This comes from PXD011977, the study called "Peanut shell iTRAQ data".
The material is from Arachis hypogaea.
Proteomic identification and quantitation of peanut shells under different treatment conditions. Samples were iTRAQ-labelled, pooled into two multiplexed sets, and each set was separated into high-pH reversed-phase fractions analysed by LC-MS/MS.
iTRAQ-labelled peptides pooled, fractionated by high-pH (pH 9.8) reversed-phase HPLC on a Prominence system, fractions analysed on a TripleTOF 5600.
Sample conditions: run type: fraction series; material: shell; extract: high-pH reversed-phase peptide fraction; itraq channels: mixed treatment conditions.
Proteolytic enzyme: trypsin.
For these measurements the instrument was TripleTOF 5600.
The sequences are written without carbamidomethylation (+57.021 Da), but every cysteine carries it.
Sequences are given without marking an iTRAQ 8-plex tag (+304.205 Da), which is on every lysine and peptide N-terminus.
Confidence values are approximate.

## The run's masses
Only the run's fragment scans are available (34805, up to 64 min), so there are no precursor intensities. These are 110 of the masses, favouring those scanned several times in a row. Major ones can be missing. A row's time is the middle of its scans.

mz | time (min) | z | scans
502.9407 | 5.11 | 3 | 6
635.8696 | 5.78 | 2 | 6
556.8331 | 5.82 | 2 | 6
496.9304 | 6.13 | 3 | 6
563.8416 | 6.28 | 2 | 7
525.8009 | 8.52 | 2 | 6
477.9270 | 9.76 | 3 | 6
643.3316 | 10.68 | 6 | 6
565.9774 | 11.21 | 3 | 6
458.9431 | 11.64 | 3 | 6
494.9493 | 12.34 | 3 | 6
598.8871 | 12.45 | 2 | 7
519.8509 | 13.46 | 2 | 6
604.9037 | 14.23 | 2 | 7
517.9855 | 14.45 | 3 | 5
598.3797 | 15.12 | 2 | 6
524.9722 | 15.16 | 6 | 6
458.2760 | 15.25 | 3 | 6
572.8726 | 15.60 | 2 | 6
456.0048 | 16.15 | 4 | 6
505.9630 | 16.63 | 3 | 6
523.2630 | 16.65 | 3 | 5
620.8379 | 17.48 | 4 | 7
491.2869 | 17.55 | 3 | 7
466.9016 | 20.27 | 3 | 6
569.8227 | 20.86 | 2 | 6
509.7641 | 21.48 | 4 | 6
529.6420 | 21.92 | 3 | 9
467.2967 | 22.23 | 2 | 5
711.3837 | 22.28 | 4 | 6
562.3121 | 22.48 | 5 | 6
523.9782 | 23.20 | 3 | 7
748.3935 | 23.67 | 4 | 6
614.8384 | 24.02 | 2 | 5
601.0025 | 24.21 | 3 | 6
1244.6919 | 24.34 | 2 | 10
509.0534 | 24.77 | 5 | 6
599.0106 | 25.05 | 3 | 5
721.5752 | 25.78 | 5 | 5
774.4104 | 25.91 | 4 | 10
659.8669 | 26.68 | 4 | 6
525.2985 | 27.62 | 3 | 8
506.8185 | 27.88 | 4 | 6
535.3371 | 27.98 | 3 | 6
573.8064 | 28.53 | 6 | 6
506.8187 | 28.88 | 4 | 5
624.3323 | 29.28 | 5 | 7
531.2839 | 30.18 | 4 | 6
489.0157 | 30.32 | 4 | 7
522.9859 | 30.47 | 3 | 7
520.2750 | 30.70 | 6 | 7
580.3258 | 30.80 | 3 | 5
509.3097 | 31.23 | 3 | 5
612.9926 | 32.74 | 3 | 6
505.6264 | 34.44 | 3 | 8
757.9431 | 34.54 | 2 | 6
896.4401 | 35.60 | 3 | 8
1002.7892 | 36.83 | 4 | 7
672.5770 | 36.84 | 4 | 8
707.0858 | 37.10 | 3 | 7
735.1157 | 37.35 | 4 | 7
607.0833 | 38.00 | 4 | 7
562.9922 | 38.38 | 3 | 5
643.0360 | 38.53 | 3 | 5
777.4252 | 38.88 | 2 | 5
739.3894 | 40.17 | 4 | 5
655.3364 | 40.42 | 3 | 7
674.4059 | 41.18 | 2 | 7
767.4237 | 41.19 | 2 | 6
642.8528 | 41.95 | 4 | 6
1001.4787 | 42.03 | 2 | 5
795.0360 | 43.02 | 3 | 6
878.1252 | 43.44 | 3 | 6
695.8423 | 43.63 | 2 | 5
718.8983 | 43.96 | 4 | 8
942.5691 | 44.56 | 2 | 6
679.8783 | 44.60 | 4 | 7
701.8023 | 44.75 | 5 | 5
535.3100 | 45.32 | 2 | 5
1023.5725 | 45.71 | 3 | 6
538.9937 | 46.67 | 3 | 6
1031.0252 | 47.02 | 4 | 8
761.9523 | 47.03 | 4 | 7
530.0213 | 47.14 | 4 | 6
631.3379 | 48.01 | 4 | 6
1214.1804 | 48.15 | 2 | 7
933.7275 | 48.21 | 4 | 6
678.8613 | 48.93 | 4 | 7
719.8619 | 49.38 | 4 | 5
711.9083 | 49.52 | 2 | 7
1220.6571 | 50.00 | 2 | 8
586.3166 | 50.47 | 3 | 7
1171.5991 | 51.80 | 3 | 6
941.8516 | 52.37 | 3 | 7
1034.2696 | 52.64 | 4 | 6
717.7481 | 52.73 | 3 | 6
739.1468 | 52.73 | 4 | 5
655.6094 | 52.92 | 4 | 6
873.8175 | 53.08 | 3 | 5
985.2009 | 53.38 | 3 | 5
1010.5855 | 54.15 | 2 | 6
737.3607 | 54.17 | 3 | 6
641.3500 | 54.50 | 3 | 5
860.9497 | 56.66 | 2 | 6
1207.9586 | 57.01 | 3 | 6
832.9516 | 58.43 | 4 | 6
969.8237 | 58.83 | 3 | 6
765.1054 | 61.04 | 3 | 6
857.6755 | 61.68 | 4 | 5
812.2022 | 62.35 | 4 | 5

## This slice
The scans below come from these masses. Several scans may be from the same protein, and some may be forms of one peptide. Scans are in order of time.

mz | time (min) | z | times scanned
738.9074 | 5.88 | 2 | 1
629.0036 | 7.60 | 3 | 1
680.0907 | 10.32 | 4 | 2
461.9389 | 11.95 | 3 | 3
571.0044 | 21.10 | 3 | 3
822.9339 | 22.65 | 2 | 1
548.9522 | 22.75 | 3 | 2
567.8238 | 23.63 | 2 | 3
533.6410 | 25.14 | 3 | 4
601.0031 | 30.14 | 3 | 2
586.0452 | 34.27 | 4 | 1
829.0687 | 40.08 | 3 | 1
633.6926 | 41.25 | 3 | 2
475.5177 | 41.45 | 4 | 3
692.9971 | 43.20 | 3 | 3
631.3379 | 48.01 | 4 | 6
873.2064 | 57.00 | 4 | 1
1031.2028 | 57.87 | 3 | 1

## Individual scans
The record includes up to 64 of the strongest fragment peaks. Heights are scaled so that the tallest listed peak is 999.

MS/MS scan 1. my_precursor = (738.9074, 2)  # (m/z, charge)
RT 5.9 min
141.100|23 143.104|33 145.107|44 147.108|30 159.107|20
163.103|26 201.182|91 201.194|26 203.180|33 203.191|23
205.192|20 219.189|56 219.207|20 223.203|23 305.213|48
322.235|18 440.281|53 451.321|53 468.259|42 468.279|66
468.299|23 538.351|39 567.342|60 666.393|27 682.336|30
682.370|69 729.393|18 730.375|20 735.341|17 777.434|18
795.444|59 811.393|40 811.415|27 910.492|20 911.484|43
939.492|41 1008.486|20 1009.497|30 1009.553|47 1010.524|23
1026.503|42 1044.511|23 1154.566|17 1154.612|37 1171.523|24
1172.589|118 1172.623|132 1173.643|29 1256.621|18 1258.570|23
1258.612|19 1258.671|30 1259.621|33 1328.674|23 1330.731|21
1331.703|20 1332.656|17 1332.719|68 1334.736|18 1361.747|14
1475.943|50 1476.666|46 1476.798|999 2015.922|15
Interpreted peaks: 305.213 tag ion, 440.281 a1, 451.321 y1, 468.279 b1, 538.351 y2, 567.342 b2, 682.370 b3, 777.434 y4-18, 795.444 y4, 811.415 b4, 910.492 y5, 1008.486 b6-18, 1009.497 b6-17, 1009.553 y6, 1026.503 b6
Peptide matches:
#1 YVDEQSK | 99%
From: THO complex subunit 2 (Ahy_A03g010777, A0A445DNG8)

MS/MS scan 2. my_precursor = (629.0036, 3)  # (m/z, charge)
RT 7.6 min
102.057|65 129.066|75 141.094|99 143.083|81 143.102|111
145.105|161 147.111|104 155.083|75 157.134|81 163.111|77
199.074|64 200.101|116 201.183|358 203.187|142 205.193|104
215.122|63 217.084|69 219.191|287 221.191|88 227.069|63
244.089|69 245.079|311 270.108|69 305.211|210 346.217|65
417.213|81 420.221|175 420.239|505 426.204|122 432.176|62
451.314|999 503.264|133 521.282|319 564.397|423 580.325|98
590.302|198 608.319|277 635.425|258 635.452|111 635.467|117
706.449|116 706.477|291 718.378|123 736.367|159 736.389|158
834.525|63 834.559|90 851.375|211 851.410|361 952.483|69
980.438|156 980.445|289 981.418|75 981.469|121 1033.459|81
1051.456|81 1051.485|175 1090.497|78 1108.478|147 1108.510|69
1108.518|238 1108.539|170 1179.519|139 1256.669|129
Interpreted peaks: 129.066 internal AG, 143.083 internal AA, 200.101 internal AGA, 305.211 tag ion, 420.239 b1, 451.314 y1, 521.282 b2, 564.397 y2, 580.325 a3, 590.302 b3-18, 608.319 b3, 635.452 y3, 706.477 y4, 718.378 b4-18, 736.389 b4, 834.525 y6, 851.410 b5, 980.445 b6, 1033.459 b7-18, 1051.485 b7, 1090.497 b8-18, 1108.510 b8
Peptide matches:
#1 DTSQDEAGAAAIK | 99%
From: HP domain-containing protein (Ahy_A04g020442, A0A445DHR0)

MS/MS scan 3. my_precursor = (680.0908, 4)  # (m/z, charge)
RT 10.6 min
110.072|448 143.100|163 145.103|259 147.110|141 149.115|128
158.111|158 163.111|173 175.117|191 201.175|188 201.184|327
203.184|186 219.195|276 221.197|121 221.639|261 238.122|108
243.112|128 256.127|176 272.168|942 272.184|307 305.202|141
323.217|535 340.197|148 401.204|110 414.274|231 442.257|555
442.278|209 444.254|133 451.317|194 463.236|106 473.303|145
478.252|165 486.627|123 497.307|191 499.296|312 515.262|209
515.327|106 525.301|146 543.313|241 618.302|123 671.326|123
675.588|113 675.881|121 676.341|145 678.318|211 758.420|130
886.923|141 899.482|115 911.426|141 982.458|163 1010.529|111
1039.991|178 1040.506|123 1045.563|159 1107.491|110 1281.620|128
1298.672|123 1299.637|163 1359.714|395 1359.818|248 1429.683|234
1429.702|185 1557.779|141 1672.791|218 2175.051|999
Interpreted peaks: nothing assigned
Peptide matches: none found

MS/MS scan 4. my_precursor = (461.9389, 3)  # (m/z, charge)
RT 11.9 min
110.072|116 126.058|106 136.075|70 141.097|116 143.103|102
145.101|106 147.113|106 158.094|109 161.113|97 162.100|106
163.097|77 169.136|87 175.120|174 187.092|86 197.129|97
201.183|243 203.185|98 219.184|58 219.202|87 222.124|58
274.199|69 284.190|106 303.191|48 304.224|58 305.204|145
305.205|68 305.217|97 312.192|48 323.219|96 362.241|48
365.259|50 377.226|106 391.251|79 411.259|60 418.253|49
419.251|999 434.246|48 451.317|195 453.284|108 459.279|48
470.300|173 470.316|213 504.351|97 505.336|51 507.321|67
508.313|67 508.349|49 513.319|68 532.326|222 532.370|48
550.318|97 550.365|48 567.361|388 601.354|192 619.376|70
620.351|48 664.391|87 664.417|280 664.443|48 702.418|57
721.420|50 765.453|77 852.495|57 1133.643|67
Interpreted peaks: 158.094 y1-17, 175.120 y1, 419.251 b1, 453.284 y4-17, 470.316 y4, 504.351 a2, 567.361 y5, 601.354 b3-18, 619.376 b3, 664.417 y6, 702.418 b4-18, 765.453 y7, 852.495 y8
Peptide matches:
#1 NLSTPPPVVR | 95%
From: HP domain-containing protein (Ahy_A04g020442, A0A445DHR0)

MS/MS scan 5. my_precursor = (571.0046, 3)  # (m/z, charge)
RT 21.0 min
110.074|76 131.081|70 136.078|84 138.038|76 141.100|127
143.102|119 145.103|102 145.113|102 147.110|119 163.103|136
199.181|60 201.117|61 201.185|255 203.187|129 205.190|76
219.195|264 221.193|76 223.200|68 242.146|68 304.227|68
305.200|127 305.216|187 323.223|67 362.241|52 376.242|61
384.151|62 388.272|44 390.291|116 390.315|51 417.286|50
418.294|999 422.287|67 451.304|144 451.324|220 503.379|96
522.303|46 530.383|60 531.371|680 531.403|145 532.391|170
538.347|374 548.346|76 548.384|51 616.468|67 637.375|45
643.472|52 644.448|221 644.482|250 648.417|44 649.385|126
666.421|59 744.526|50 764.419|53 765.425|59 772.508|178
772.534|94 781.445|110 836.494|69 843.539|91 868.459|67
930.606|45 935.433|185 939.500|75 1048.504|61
Interpreted peaks: 305.216 tag ion, 418.294 b1, 451.324 y1, 503.379 a2, 531.371 b2, 538.347 y2, 616.468 a3, 649.385 y3-17, 666.421 y3, 744.526 a4, 764.419 y4-17, 772.534 b4, 781.445 y4, 868.459 y5, 930.606 b6, 939.500 y6
Peptide matches:
#1 ILLQASDQSK | 99%
From: HP domain-containing protein (Ahy_A04g020442, A0A445DHR0)

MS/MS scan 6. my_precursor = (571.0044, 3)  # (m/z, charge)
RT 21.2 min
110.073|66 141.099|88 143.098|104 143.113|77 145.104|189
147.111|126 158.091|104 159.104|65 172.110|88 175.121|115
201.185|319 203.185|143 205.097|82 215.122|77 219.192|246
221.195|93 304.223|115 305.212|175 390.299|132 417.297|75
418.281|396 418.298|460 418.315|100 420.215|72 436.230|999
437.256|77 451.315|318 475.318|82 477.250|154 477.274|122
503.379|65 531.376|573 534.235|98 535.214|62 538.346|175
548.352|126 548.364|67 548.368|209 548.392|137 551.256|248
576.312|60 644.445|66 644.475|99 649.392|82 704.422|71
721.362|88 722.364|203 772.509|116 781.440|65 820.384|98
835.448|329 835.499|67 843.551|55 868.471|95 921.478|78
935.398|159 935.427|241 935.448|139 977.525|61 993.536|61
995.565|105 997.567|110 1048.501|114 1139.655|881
Same precursor as scan 5 and at about the same time. Recurring here: scan 5's b1, b2, y1, y2, y4 and y5.
Interpreted peaks: 305.212 tag ion, 390.299 a1, 418.298 b1, 451.315 y1, 503.379 a2, 531.376 b2, 538.346 y2, 644.475 b3, 649.392 y3-17, 772.509 b4, 781.440 y4, 843.551 b5, 868.471 y5, 921.478 y6-18
Peptide matches:
#1 ILLQASDQSK | 99%
From: HP domain-containing protein (Ahy_A04g020442, A0A445DHR0)

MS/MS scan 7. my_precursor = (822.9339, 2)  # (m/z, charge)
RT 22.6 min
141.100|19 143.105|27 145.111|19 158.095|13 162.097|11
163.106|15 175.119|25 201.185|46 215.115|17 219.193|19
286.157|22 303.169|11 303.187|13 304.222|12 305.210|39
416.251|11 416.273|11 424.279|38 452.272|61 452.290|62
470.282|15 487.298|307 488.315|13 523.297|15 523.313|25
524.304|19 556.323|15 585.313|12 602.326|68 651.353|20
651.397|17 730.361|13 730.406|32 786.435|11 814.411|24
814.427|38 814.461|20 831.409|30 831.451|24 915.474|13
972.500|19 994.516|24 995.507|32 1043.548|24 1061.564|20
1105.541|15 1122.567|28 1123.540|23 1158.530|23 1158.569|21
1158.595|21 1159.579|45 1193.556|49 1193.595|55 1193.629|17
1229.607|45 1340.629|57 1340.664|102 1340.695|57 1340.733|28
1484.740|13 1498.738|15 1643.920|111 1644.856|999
Interpreted peaks: 158.095 y1-17, 175.119 y1, 215.115 y2-17, 305.210 tag ion, 424.279 a1, 452.272 b1, 487.298 y5, 523.313 b2, 602.326 y6, 814.411 y9-17, 814.427 b4, 915.474 b5, 972.500 b6, 1043.548 b7, 1105.541 y11-17, 1122.567 y11, 1158.569 b8, 1193.595 y12, 1229.607 b9, 1644.856 precursor
Peptide matches:
#1 FAQYTGAN[Deamidated]AIAGR | 99%
From: Small ribosomal subunit protein uS2 (Ahy_A02g009213, A0A445EGC9)

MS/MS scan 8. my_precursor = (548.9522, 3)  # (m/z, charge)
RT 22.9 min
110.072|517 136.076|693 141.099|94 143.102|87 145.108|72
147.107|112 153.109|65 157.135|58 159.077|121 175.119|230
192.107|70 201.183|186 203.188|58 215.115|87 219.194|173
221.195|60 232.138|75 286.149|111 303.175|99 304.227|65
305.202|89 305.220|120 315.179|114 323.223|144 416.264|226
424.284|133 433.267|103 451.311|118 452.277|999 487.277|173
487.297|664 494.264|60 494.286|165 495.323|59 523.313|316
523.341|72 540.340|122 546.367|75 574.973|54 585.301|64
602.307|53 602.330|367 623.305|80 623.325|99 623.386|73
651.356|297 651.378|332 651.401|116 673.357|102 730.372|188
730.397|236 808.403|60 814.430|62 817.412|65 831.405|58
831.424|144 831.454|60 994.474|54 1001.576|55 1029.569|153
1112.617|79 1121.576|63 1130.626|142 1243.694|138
The same neutral mass as scan 7, in a different charge state and at about the same time. Recurring here: scan 7's b1, b2, b4, y1, y5 and y6.
Interpreted peaks: 136.076 imm Y, 159.077 internal TG, 175.119 y1, 215.115 y2-17, 232.138 y2, 286.149 y3-17, 303.175 y3, 416.264 y4, 424.284 a1, 452.277 b1, 487.297 y5, 495.323 a2, 523.313 b2, 585.301 y6-17, 602.330 y6, 623.386 a3, 651.378 b3, 673.357 y7, 730.372 y8, 814.430 b4, 831.424 y9, 994.474 y10
Peptide matches:
#1 FAQYTGAN[Deamidated]AIAGR | 99%
From: Small ribosomal subunit protein uS2 (Ahy_A02g009213, A0A445EGC9)

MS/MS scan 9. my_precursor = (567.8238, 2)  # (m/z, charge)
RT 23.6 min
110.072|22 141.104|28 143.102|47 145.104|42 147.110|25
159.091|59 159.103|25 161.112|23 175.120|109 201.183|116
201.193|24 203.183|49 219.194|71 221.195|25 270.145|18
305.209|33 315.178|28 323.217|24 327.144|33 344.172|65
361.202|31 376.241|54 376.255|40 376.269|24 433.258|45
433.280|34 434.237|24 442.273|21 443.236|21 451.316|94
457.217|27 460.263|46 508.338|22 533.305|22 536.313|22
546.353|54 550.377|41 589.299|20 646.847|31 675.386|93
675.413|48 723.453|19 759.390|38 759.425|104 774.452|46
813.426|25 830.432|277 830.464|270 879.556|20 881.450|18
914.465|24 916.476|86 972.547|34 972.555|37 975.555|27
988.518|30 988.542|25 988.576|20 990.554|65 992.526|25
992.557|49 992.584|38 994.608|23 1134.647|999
Interpreted peaks: 159.091 imm W, 175.120 y1, 305.209 tag ion, 344.172 y2-17, 361.202 y2, 376.255 b1, 443.236 y3-17, 460.263 y3, 546.353 b3, 589.299 y4, 675.386 b4, 759.425 y6, 774.452 b5, 1134.647 precursor
Peptide matches:
#1 AGLEVWR | 95%
From: HP domain-containing protein (Ahy_A04g020442, A0A445DHR0)

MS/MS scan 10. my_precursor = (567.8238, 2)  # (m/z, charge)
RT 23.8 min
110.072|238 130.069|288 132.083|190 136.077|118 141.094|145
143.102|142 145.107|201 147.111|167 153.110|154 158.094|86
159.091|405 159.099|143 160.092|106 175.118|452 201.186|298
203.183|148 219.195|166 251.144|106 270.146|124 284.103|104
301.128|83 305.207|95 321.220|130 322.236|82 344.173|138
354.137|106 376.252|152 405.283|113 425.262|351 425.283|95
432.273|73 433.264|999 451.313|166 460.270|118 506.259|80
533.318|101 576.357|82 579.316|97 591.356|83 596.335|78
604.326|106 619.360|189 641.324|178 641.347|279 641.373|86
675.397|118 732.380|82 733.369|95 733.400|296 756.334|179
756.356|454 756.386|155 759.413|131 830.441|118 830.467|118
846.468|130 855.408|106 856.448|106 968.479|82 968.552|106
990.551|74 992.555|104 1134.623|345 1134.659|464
The same precursor as scan 9 and at about the same time. Shared peaks include that scan's b1, b4, y1, y3 and y6.
Interpreted peaks: 158.094 y1-17, 159.091 imm W, 175.118 y1, 344.173 y2-17, 376.252 b1, 405.283 a2, 433.264 b2, 460.270 y3, 675.397 b4, 759.413 y6, 1134.659 precursor
Peptide matches:
#1 AGLEVWR | 85%
#2 something else | 15%
From: HP domain-containing protein (Ahy_A04g020442, A0A445DHR0)

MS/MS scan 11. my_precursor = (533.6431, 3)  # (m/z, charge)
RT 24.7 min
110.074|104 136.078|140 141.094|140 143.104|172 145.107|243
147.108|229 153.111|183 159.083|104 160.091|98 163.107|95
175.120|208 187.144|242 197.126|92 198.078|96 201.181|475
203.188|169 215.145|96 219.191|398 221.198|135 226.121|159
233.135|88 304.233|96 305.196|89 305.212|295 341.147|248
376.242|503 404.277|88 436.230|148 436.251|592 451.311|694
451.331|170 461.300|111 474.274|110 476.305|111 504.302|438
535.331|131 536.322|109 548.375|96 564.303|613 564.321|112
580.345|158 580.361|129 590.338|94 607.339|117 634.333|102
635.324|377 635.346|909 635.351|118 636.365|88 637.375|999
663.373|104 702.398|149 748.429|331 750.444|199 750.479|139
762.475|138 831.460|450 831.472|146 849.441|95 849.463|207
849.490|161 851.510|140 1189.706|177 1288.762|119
Interpreted peaks: 305.212 tag ion, 436.251 b1, 451.311 y1, 536.322 a2, 564.303 b2, 580.361 y2, 635.351 b3, 637.375 y3, 748.429 b4, 750.479 y4, 831.472 b5-18, 849.490 b5, 851.510 y5
Peptide matches:
#1 MQALTIGEK | 99%
From: HP domain-containing protein (Ahy_A04g020442, A0A445DHR0)

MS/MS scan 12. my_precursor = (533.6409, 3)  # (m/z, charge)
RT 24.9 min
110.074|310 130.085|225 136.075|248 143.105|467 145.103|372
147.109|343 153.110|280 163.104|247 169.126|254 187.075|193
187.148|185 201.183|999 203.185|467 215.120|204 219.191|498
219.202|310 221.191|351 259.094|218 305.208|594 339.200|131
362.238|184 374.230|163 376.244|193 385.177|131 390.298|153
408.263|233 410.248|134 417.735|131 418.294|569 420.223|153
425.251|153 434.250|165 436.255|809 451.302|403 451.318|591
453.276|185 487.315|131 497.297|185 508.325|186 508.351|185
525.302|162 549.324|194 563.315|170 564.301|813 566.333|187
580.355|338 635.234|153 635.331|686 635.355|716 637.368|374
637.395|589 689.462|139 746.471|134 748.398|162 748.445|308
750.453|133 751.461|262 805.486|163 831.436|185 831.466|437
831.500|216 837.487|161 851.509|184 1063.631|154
Same precursor as scan 11 and at about the same time. Recurring here: that scan's b1, b2, b3, b4, y1, y2 and y5.
Interpreted peaks: 408.263 a1, 436.255 b1, 451.318 y1, 564.301 b2, 580.355 y2, 635.355 b3, 748.445 b4, 750.453 y4, 831.466 b5-18, 851.509 y5
Peptide matches:
#1 MQALTIGEK | 99%
From: HP domain-containing protein (Ahy_A04g020442, A0A445DHR0)

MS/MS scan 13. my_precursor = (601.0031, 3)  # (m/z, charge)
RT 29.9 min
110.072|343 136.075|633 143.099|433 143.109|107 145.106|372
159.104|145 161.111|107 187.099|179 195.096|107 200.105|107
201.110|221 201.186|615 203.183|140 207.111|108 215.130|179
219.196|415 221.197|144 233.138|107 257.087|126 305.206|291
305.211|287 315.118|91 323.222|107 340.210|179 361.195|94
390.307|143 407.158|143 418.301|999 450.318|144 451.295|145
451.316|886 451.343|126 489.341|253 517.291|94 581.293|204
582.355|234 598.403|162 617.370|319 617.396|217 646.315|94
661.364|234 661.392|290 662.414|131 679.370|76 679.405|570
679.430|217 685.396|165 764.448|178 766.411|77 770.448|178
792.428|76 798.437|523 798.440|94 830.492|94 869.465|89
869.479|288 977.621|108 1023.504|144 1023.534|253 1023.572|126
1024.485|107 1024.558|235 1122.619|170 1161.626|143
Interpreted peaks: 305.211 tag ion, 340.210 y3(2+), 390.307 a1, 407.158 internal FGSD, 418.301 b1, 451.316 y1, 489.341 b2, 582.355 y2, 617.396 b3, 679.405 y3, 764.448 b4, 1023.534 b7, 1122.619 b8
Peptide matches:
#1 IAQFGSDVPMK | 99%
From: Glucose and ribitol dehydrogenase (Ahy_A06g027410, A0A445CNJ4)

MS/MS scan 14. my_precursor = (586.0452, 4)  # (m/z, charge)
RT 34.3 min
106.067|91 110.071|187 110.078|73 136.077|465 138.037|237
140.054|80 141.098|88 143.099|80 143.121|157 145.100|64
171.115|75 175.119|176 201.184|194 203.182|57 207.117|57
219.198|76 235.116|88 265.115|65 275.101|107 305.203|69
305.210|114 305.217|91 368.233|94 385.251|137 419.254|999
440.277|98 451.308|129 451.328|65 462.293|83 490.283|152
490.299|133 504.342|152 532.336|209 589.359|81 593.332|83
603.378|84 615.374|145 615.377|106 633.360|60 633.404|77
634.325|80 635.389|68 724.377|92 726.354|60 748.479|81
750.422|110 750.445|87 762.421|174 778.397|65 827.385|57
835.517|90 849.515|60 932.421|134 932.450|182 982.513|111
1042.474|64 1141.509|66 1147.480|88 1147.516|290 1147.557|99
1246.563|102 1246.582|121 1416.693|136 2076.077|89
Interpreted peaks: 175.119 y1, 305.210 tag ion, 504.342 a3, 532.336 b3, 589.359 b4
Peptide matches:
#1 LGGGGDMVQQDFAELVGTSR | 35%
#2 something else | 65%
From: Uncharacterized protein (Ahy_B10g101313, A0A444WZB6), if the peptide is right

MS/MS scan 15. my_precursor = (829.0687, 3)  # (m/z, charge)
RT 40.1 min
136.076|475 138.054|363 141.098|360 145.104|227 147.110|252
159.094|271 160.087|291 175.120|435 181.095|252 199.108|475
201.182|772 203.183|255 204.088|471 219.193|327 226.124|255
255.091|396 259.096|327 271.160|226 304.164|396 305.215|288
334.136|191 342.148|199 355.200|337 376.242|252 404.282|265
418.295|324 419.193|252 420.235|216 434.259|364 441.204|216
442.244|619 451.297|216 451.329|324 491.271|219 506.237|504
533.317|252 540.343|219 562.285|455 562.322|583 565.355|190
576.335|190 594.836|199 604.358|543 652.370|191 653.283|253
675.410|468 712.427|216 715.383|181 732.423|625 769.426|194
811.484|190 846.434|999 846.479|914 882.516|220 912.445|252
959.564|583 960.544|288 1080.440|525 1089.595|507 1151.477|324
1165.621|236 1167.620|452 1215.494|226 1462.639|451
Interpreted peaks: 175.120 y1, 305.215 tag ion, 434.259 b1, 442.244 y4-64, 491.271 b2, 506.237 y4, 562.322 b3, 675.410 b4, 732.423 b5, 846.479 b6, 959.564 b7, 1215.494 y10
Peptide matches:
#1 EGALGNIPTIAFCDTDSPM[Oxidation]R | 99%
From: Small ribosomal subunit protein uS2 (Ahy_A02g009213, A0A445EGC9)

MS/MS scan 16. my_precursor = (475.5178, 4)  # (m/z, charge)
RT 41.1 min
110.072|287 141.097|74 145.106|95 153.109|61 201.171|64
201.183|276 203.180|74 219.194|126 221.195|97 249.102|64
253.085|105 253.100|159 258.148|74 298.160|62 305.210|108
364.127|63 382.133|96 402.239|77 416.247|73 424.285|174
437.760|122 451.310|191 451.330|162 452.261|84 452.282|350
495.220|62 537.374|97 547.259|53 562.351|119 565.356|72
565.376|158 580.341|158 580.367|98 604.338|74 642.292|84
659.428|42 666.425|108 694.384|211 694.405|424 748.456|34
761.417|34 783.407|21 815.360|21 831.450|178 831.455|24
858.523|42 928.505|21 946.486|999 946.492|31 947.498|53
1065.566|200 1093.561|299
Interpreted peaks: 110.072 imm H, 305.210 tag ion, 364.127 internal EHD-18, 382.133 internal EHD, 424.285 a1, 451.310 y1, 452.282 b1, 495.220 internal LEHD, 537.374 a2, 562.351 y2-18, 565.356 b2, 580.367 y2, 666.425 a3, 694.405 b3, 831.455 b4, 946.492 b5, 1065.566 a6, 1093.561 b6
Peptide matches:
#1 FLEHDFLLEK | 80%
#2 FIEHDFLLEK | 20%
The I/L forms fit the peaks equally well.
From: HP domain-containing protein (Ahy_A04g020442, A0A445DHR0)

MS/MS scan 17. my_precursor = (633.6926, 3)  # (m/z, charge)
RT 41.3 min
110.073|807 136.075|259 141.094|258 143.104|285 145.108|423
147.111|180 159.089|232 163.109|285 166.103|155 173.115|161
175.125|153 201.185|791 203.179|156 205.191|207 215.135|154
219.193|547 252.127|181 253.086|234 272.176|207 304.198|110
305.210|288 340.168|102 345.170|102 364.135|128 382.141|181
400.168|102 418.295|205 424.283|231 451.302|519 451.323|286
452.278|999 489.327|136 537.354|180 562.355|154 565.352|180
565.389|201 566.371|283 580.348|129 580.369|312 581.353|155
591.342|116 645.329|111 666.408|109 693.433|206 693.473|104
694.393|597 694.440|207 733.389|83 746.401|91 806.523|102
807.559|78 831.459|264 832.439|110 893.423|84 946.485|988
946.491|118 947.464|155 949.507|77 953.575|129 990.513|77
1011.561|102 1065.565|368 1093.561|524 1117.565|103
Interpreted peaks: 110.073 imm H, 305.210 tag ion, 424.283 a1, 451.323 y1, 452.278 b1, 562.355 y2-18, 580.369 y2, 666.408 a3, 693.433 y3, 806.523 y4, 831.459 b4, 946.491 b5, 1065.565 a6, 1093.561 b6
Peptide matches:
#1 FLEHDFLLEK | 80%
#2 FIEHDFLLEK | 20%
The I/L forms fit the peaks equally well.
From: HP domain-containing protein (Ahy_A04g020442, A0A445DHR0)

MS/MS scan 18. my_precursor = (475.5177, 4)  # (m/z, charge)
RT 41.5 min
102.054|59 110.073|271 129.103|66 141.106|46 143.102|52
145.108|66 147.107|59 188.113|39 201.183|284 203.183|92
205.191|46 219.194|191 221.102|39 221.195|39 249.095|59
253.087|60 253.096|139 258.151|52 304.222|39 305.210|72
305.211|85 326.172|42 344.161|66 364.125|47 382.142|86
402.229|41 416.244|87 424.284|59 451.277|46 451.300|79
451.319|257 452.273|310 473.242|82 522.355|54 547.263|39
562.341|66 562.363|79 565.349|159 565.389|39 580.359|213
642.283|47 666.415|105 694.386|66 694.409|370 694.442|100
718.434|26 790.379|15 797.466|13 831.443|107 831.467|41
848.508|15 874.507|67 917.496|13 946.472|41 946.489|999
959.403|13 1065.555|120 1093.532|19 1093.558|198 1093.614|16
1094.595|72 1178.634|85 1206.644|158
Interpreted peaks: 102.054 imm E, 110.073 imm H, 305.211 tag ion, 416.244 b4(2+), 424.284 a1, 451.319 y1, 452.273 b1, 562.341 y2-18, 580.359 y2, 666.415 a3, 694.409 b3, 831.467 b4, 946.489 b5, 1093.558 b6, 1206.644 b7
Peptide matches:
#1 FLEHDFLLEK | 80%
#2 FIEHDFLLEK | 20%
The I/L forms fit the peaks equally well.
From: HP domain-containing protein (Ahy_A04g020442, A0A445DHR0)

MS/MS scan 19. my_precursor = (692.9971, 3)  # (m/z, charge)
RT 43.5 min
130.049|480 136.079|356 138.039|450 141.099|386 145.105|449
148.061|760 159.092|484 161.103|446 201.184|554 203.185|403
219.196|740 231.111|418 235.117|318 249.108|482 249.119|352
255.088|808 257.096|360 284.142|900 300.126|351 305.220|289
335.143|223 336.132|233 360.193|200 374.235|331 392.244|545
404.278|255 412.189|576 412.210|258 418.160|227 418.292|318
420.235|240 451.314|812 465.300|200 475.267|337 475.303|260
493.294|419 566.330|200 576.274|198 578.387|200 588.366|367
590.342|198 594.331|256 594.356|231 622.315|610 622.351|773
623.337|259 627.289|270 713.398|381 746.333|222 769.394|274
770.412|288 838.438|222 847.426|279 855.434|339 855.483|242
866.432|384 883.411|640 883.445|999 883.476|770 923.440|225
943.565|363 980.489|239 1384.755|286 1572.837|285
Interpreted peaks: 130.049 y1-18, 148.061 y1, 159.092 imm W, 249.108 y2, 392.244 b1, 465.300 a2, 493.294 b2, 594.331 a3, 769.394 b4, 866.432 b5-17, 883.445 b5, 980.489 b6
Peptide matches:
#1 STEFNPWQYGNLSTE | 98%
From: Oxysterol-binding protein (Ahy_B03g068376, A0A445A9I3)

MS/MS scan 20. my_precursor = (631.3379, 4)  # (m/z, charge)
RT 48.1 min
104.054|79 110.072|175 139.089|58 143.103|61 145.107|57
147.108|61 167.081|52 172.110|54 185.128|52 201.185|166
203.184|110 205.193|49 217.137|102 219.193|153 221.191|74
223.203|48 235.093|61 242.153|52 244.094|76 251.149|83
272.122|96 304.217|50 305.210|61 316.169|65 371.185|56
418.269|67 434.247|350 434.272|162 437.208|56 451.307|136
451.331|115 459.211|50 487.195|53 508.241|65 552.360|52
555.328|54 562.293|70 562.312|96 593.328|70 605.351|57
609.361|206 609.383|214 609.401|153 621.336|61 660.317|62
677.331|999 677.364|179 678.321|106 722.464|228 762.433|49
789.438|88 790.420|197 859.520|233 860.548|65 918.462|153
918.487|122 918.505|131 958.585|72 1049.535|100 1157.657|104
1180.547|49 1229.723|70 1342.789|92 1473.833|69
Interpreted peaks: 104.054 imm M, 110.072 imm H, 185.128 internal LA, 251.149 internal HL, 272.122 internal AAE, 305.210 tag ion, 316.169 internal MLA, 434.247 b1, 437.208 internal AEVH, 451.307 y1, 552.360 y2, 562.312 b2, 609.383 y3, 660.317 b3-17, 677.331 b3, 722.464 y4, 790.420 b4, 859.520 y5, 918.487 b5, 958.585 y6, 1049.535 b6, 1180.547 b7, 1229.723 y9, 1342.789 y10, 1473.833 y11
Peptide matches:
#1 EQDIQMMLAAEVHLGTK | 99%
From: Small ribosomal subunit protein uS2 (Ahy_A02g009213, A0A445EGC9)

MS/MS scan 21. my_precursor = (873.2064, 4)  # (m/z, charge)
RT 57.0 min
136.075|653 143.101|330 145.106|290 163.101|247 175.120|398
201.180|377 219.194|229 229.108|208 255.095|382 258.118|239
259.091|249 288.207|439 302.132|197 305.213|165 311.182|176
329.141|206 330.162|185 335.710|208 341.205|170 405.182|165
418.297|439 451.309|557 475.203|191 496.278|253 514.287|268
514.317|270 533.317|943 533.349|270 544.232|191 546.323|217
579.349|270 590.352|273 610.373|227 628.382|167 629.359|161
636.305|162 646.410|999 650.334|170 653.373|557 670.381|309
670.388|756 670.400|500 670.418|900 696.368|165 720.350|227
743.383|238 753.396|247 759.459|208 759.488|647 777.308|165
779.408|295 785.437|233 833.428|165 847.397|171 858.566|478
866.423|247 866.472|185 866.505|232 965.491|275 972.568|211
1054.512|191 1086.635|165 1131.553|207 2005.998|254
Interpreted peaks: 136.075 imm Y, 175.120 y1, 305.213 tag ion, 335.710 y5(2+), 418.297 b1, 533.317 b2, 636.305 y10(2+), 646.410 b3, 653.373 y5-17, 670.400 y5, 743.383 y12(2+), 759.488 b4, 785.437 y6, 858.566 b5, 1086.635 b7, 1131.553 y18(2+)
Peptide matches:
#1 IDILVNNAAEQYENITIEEIDDPRLER | 90%
From: Glucose and ribitol dehydrogenase (Ahy_A06g027410, A0A445CNJ4)

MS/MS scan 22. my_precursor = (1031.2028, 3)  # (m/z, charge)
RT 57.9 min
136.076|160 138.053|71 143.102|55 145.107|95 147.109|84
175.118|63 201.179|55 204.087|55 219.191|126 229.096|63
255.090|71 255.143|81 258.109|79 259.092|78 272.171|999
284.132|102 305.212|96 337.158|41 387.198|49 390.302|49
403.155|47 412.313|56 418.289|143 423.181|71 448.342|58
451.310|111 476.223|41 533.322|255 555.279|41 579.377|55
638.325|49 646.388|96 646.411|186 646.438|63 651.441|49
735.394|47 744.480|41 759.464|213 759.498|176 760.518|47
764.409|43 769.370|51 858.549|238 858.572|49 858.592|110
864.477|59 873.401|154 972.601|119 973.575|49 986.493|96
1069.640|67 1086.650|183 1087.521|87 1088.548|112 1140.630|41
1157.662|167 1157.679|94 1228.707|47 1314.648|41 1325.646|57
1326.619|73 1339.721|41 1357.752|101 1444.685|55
Against scan 21, this peptide measures about 398.21 Da lighter. Recurring here: that scan's b1, b2, b3, b4, b5, b7 and y1.
Interpreted peaks: 136.076 imm Y, 175.118 y1, 255.143 y2-17, 258.109 internal EQ, 259.092 internal EE, 272.171 y2, 305.212 tag ion, 387.198 y3, 390.302 a1, 418.289 b1, 533.322 b2, 646.411 b3, 759.498 b4, 858.549 b5, 873.401 y7, 972.601 b6, 986.493 y8, 1069.640 b7-17, 1086.650 b7, 1087.521 y9, 1157.679 b8, 1228.707 b9, 1314.648 y11, 1357.752 b10
Peptide matches:
#1 IDILVNNAAEQYENITIEEIDDPR | 99%
From: Glucose and ribitol dehydrogenase (Ahy_A06g027410, A0A445CNJ4)

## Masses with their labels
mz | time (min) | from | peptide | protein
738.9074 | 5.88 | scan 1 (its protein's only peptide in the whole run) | YVDEQSK | THO complex subunit 2 (A0A445DNG8) (rests on one peptide)
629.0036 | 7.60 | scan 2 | DTSQDEAGAAAIK | HP domain-containing protein (A0A445DHR0)
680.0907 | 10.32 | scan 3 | unknown | -
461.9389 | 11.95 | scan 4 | NLSTPPPVVR | HP domain-containing protein (A0A445DHR0)
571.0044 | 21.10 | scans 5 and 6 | ILLQASDQSK | HP domain-containing protein (A0A445DHR0)
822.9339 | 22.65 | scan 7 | FAQYTGAN[Deamidated]AIAGR | Small ribosomal subunit protein uS2 (A0A445EGC9)
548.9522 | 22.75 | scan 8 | FAQYTGAN[Deamidated]AIAGR | Small ribosomal subunit protein uS2 (A0A445EGC9)
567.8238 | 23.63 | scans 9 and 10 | AGLEVWR | HP domain-containing protein (A0A445DHR0)
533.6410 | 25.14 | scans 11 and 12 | MQALTIGEK | HP domain-containing protein (A0A445DHR0)
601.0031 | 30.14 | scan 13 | IAQFGSDVPMK | Glucose and ribitol dehydrogenase (A0A445CNJ4)
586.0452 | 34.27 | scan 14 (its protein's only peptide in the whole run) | LGGGGDMVQQDFAELVGTSR (only a guess) | Uncharacterized protein (A0A444WZB6), if the peptide is right (rests on one peptide)
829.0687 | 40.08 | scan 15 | EGALGNIPTIAFCDTDSPM[Oxidation]R | Small ribosomal subunit protein uS2 (A0A445EGC9)
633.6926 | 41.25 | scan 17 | FLEHDFLLEK (I or L uncertain) | HP domain-containing protein (A0A445DHR0)
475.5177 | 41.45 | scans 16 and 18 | FLEHDFLLEK (I or L uncertain) | HP domain-containing protein (A0A445DHR0)
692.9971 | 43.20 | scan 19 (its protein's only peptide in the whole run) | STEFNPWQYGNLSTE | Oxysterol-binding protein (A0A445A9I3) (rests on one peptide)
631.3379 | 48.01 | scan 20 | EQDIQMMLAAEVHLGTK | Small ribosomal subunit protein uS2 (A0A445EGC9)
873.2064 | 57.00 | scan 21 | IDILVNNAAEQYENITIEEIDDPRLER | Glucose and ribitol dehydrogenase (A0A445CNJ4)
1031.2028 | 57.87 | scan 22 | IDILVNNAAEQYENITIEEIDDPR | Glucose and ribitol dehydrogenase (A0A445CNJ4)

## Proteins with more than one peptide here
- Scans 2, 4, 5, 6, 9, 10, 11, 12, 16, 17 and 18: 6 peptides of HP domain-containing protein (Ahy_A04g020442, A0A445DHR0). These scans cover residues 19-25, 72-84, 402-411, 672-690 and 801-810 of its 966 residues.
- Scans 7, 8, 15 and 20: 3 peptides of Small ribosomal subunit protein uS2 (Ahy_A02g009213, A0A445EGC9). These scans cover residues 15-31, 93-105 and 139-158 of its 666 residues.
- Scans 13, 21 and 22: 3 peptides of Glucose and ribitol dehydrogenase (Ahy_A06g027410, A0A445CNJ4). These scans cover residues 120-146 and 237-247 of its 286 residues.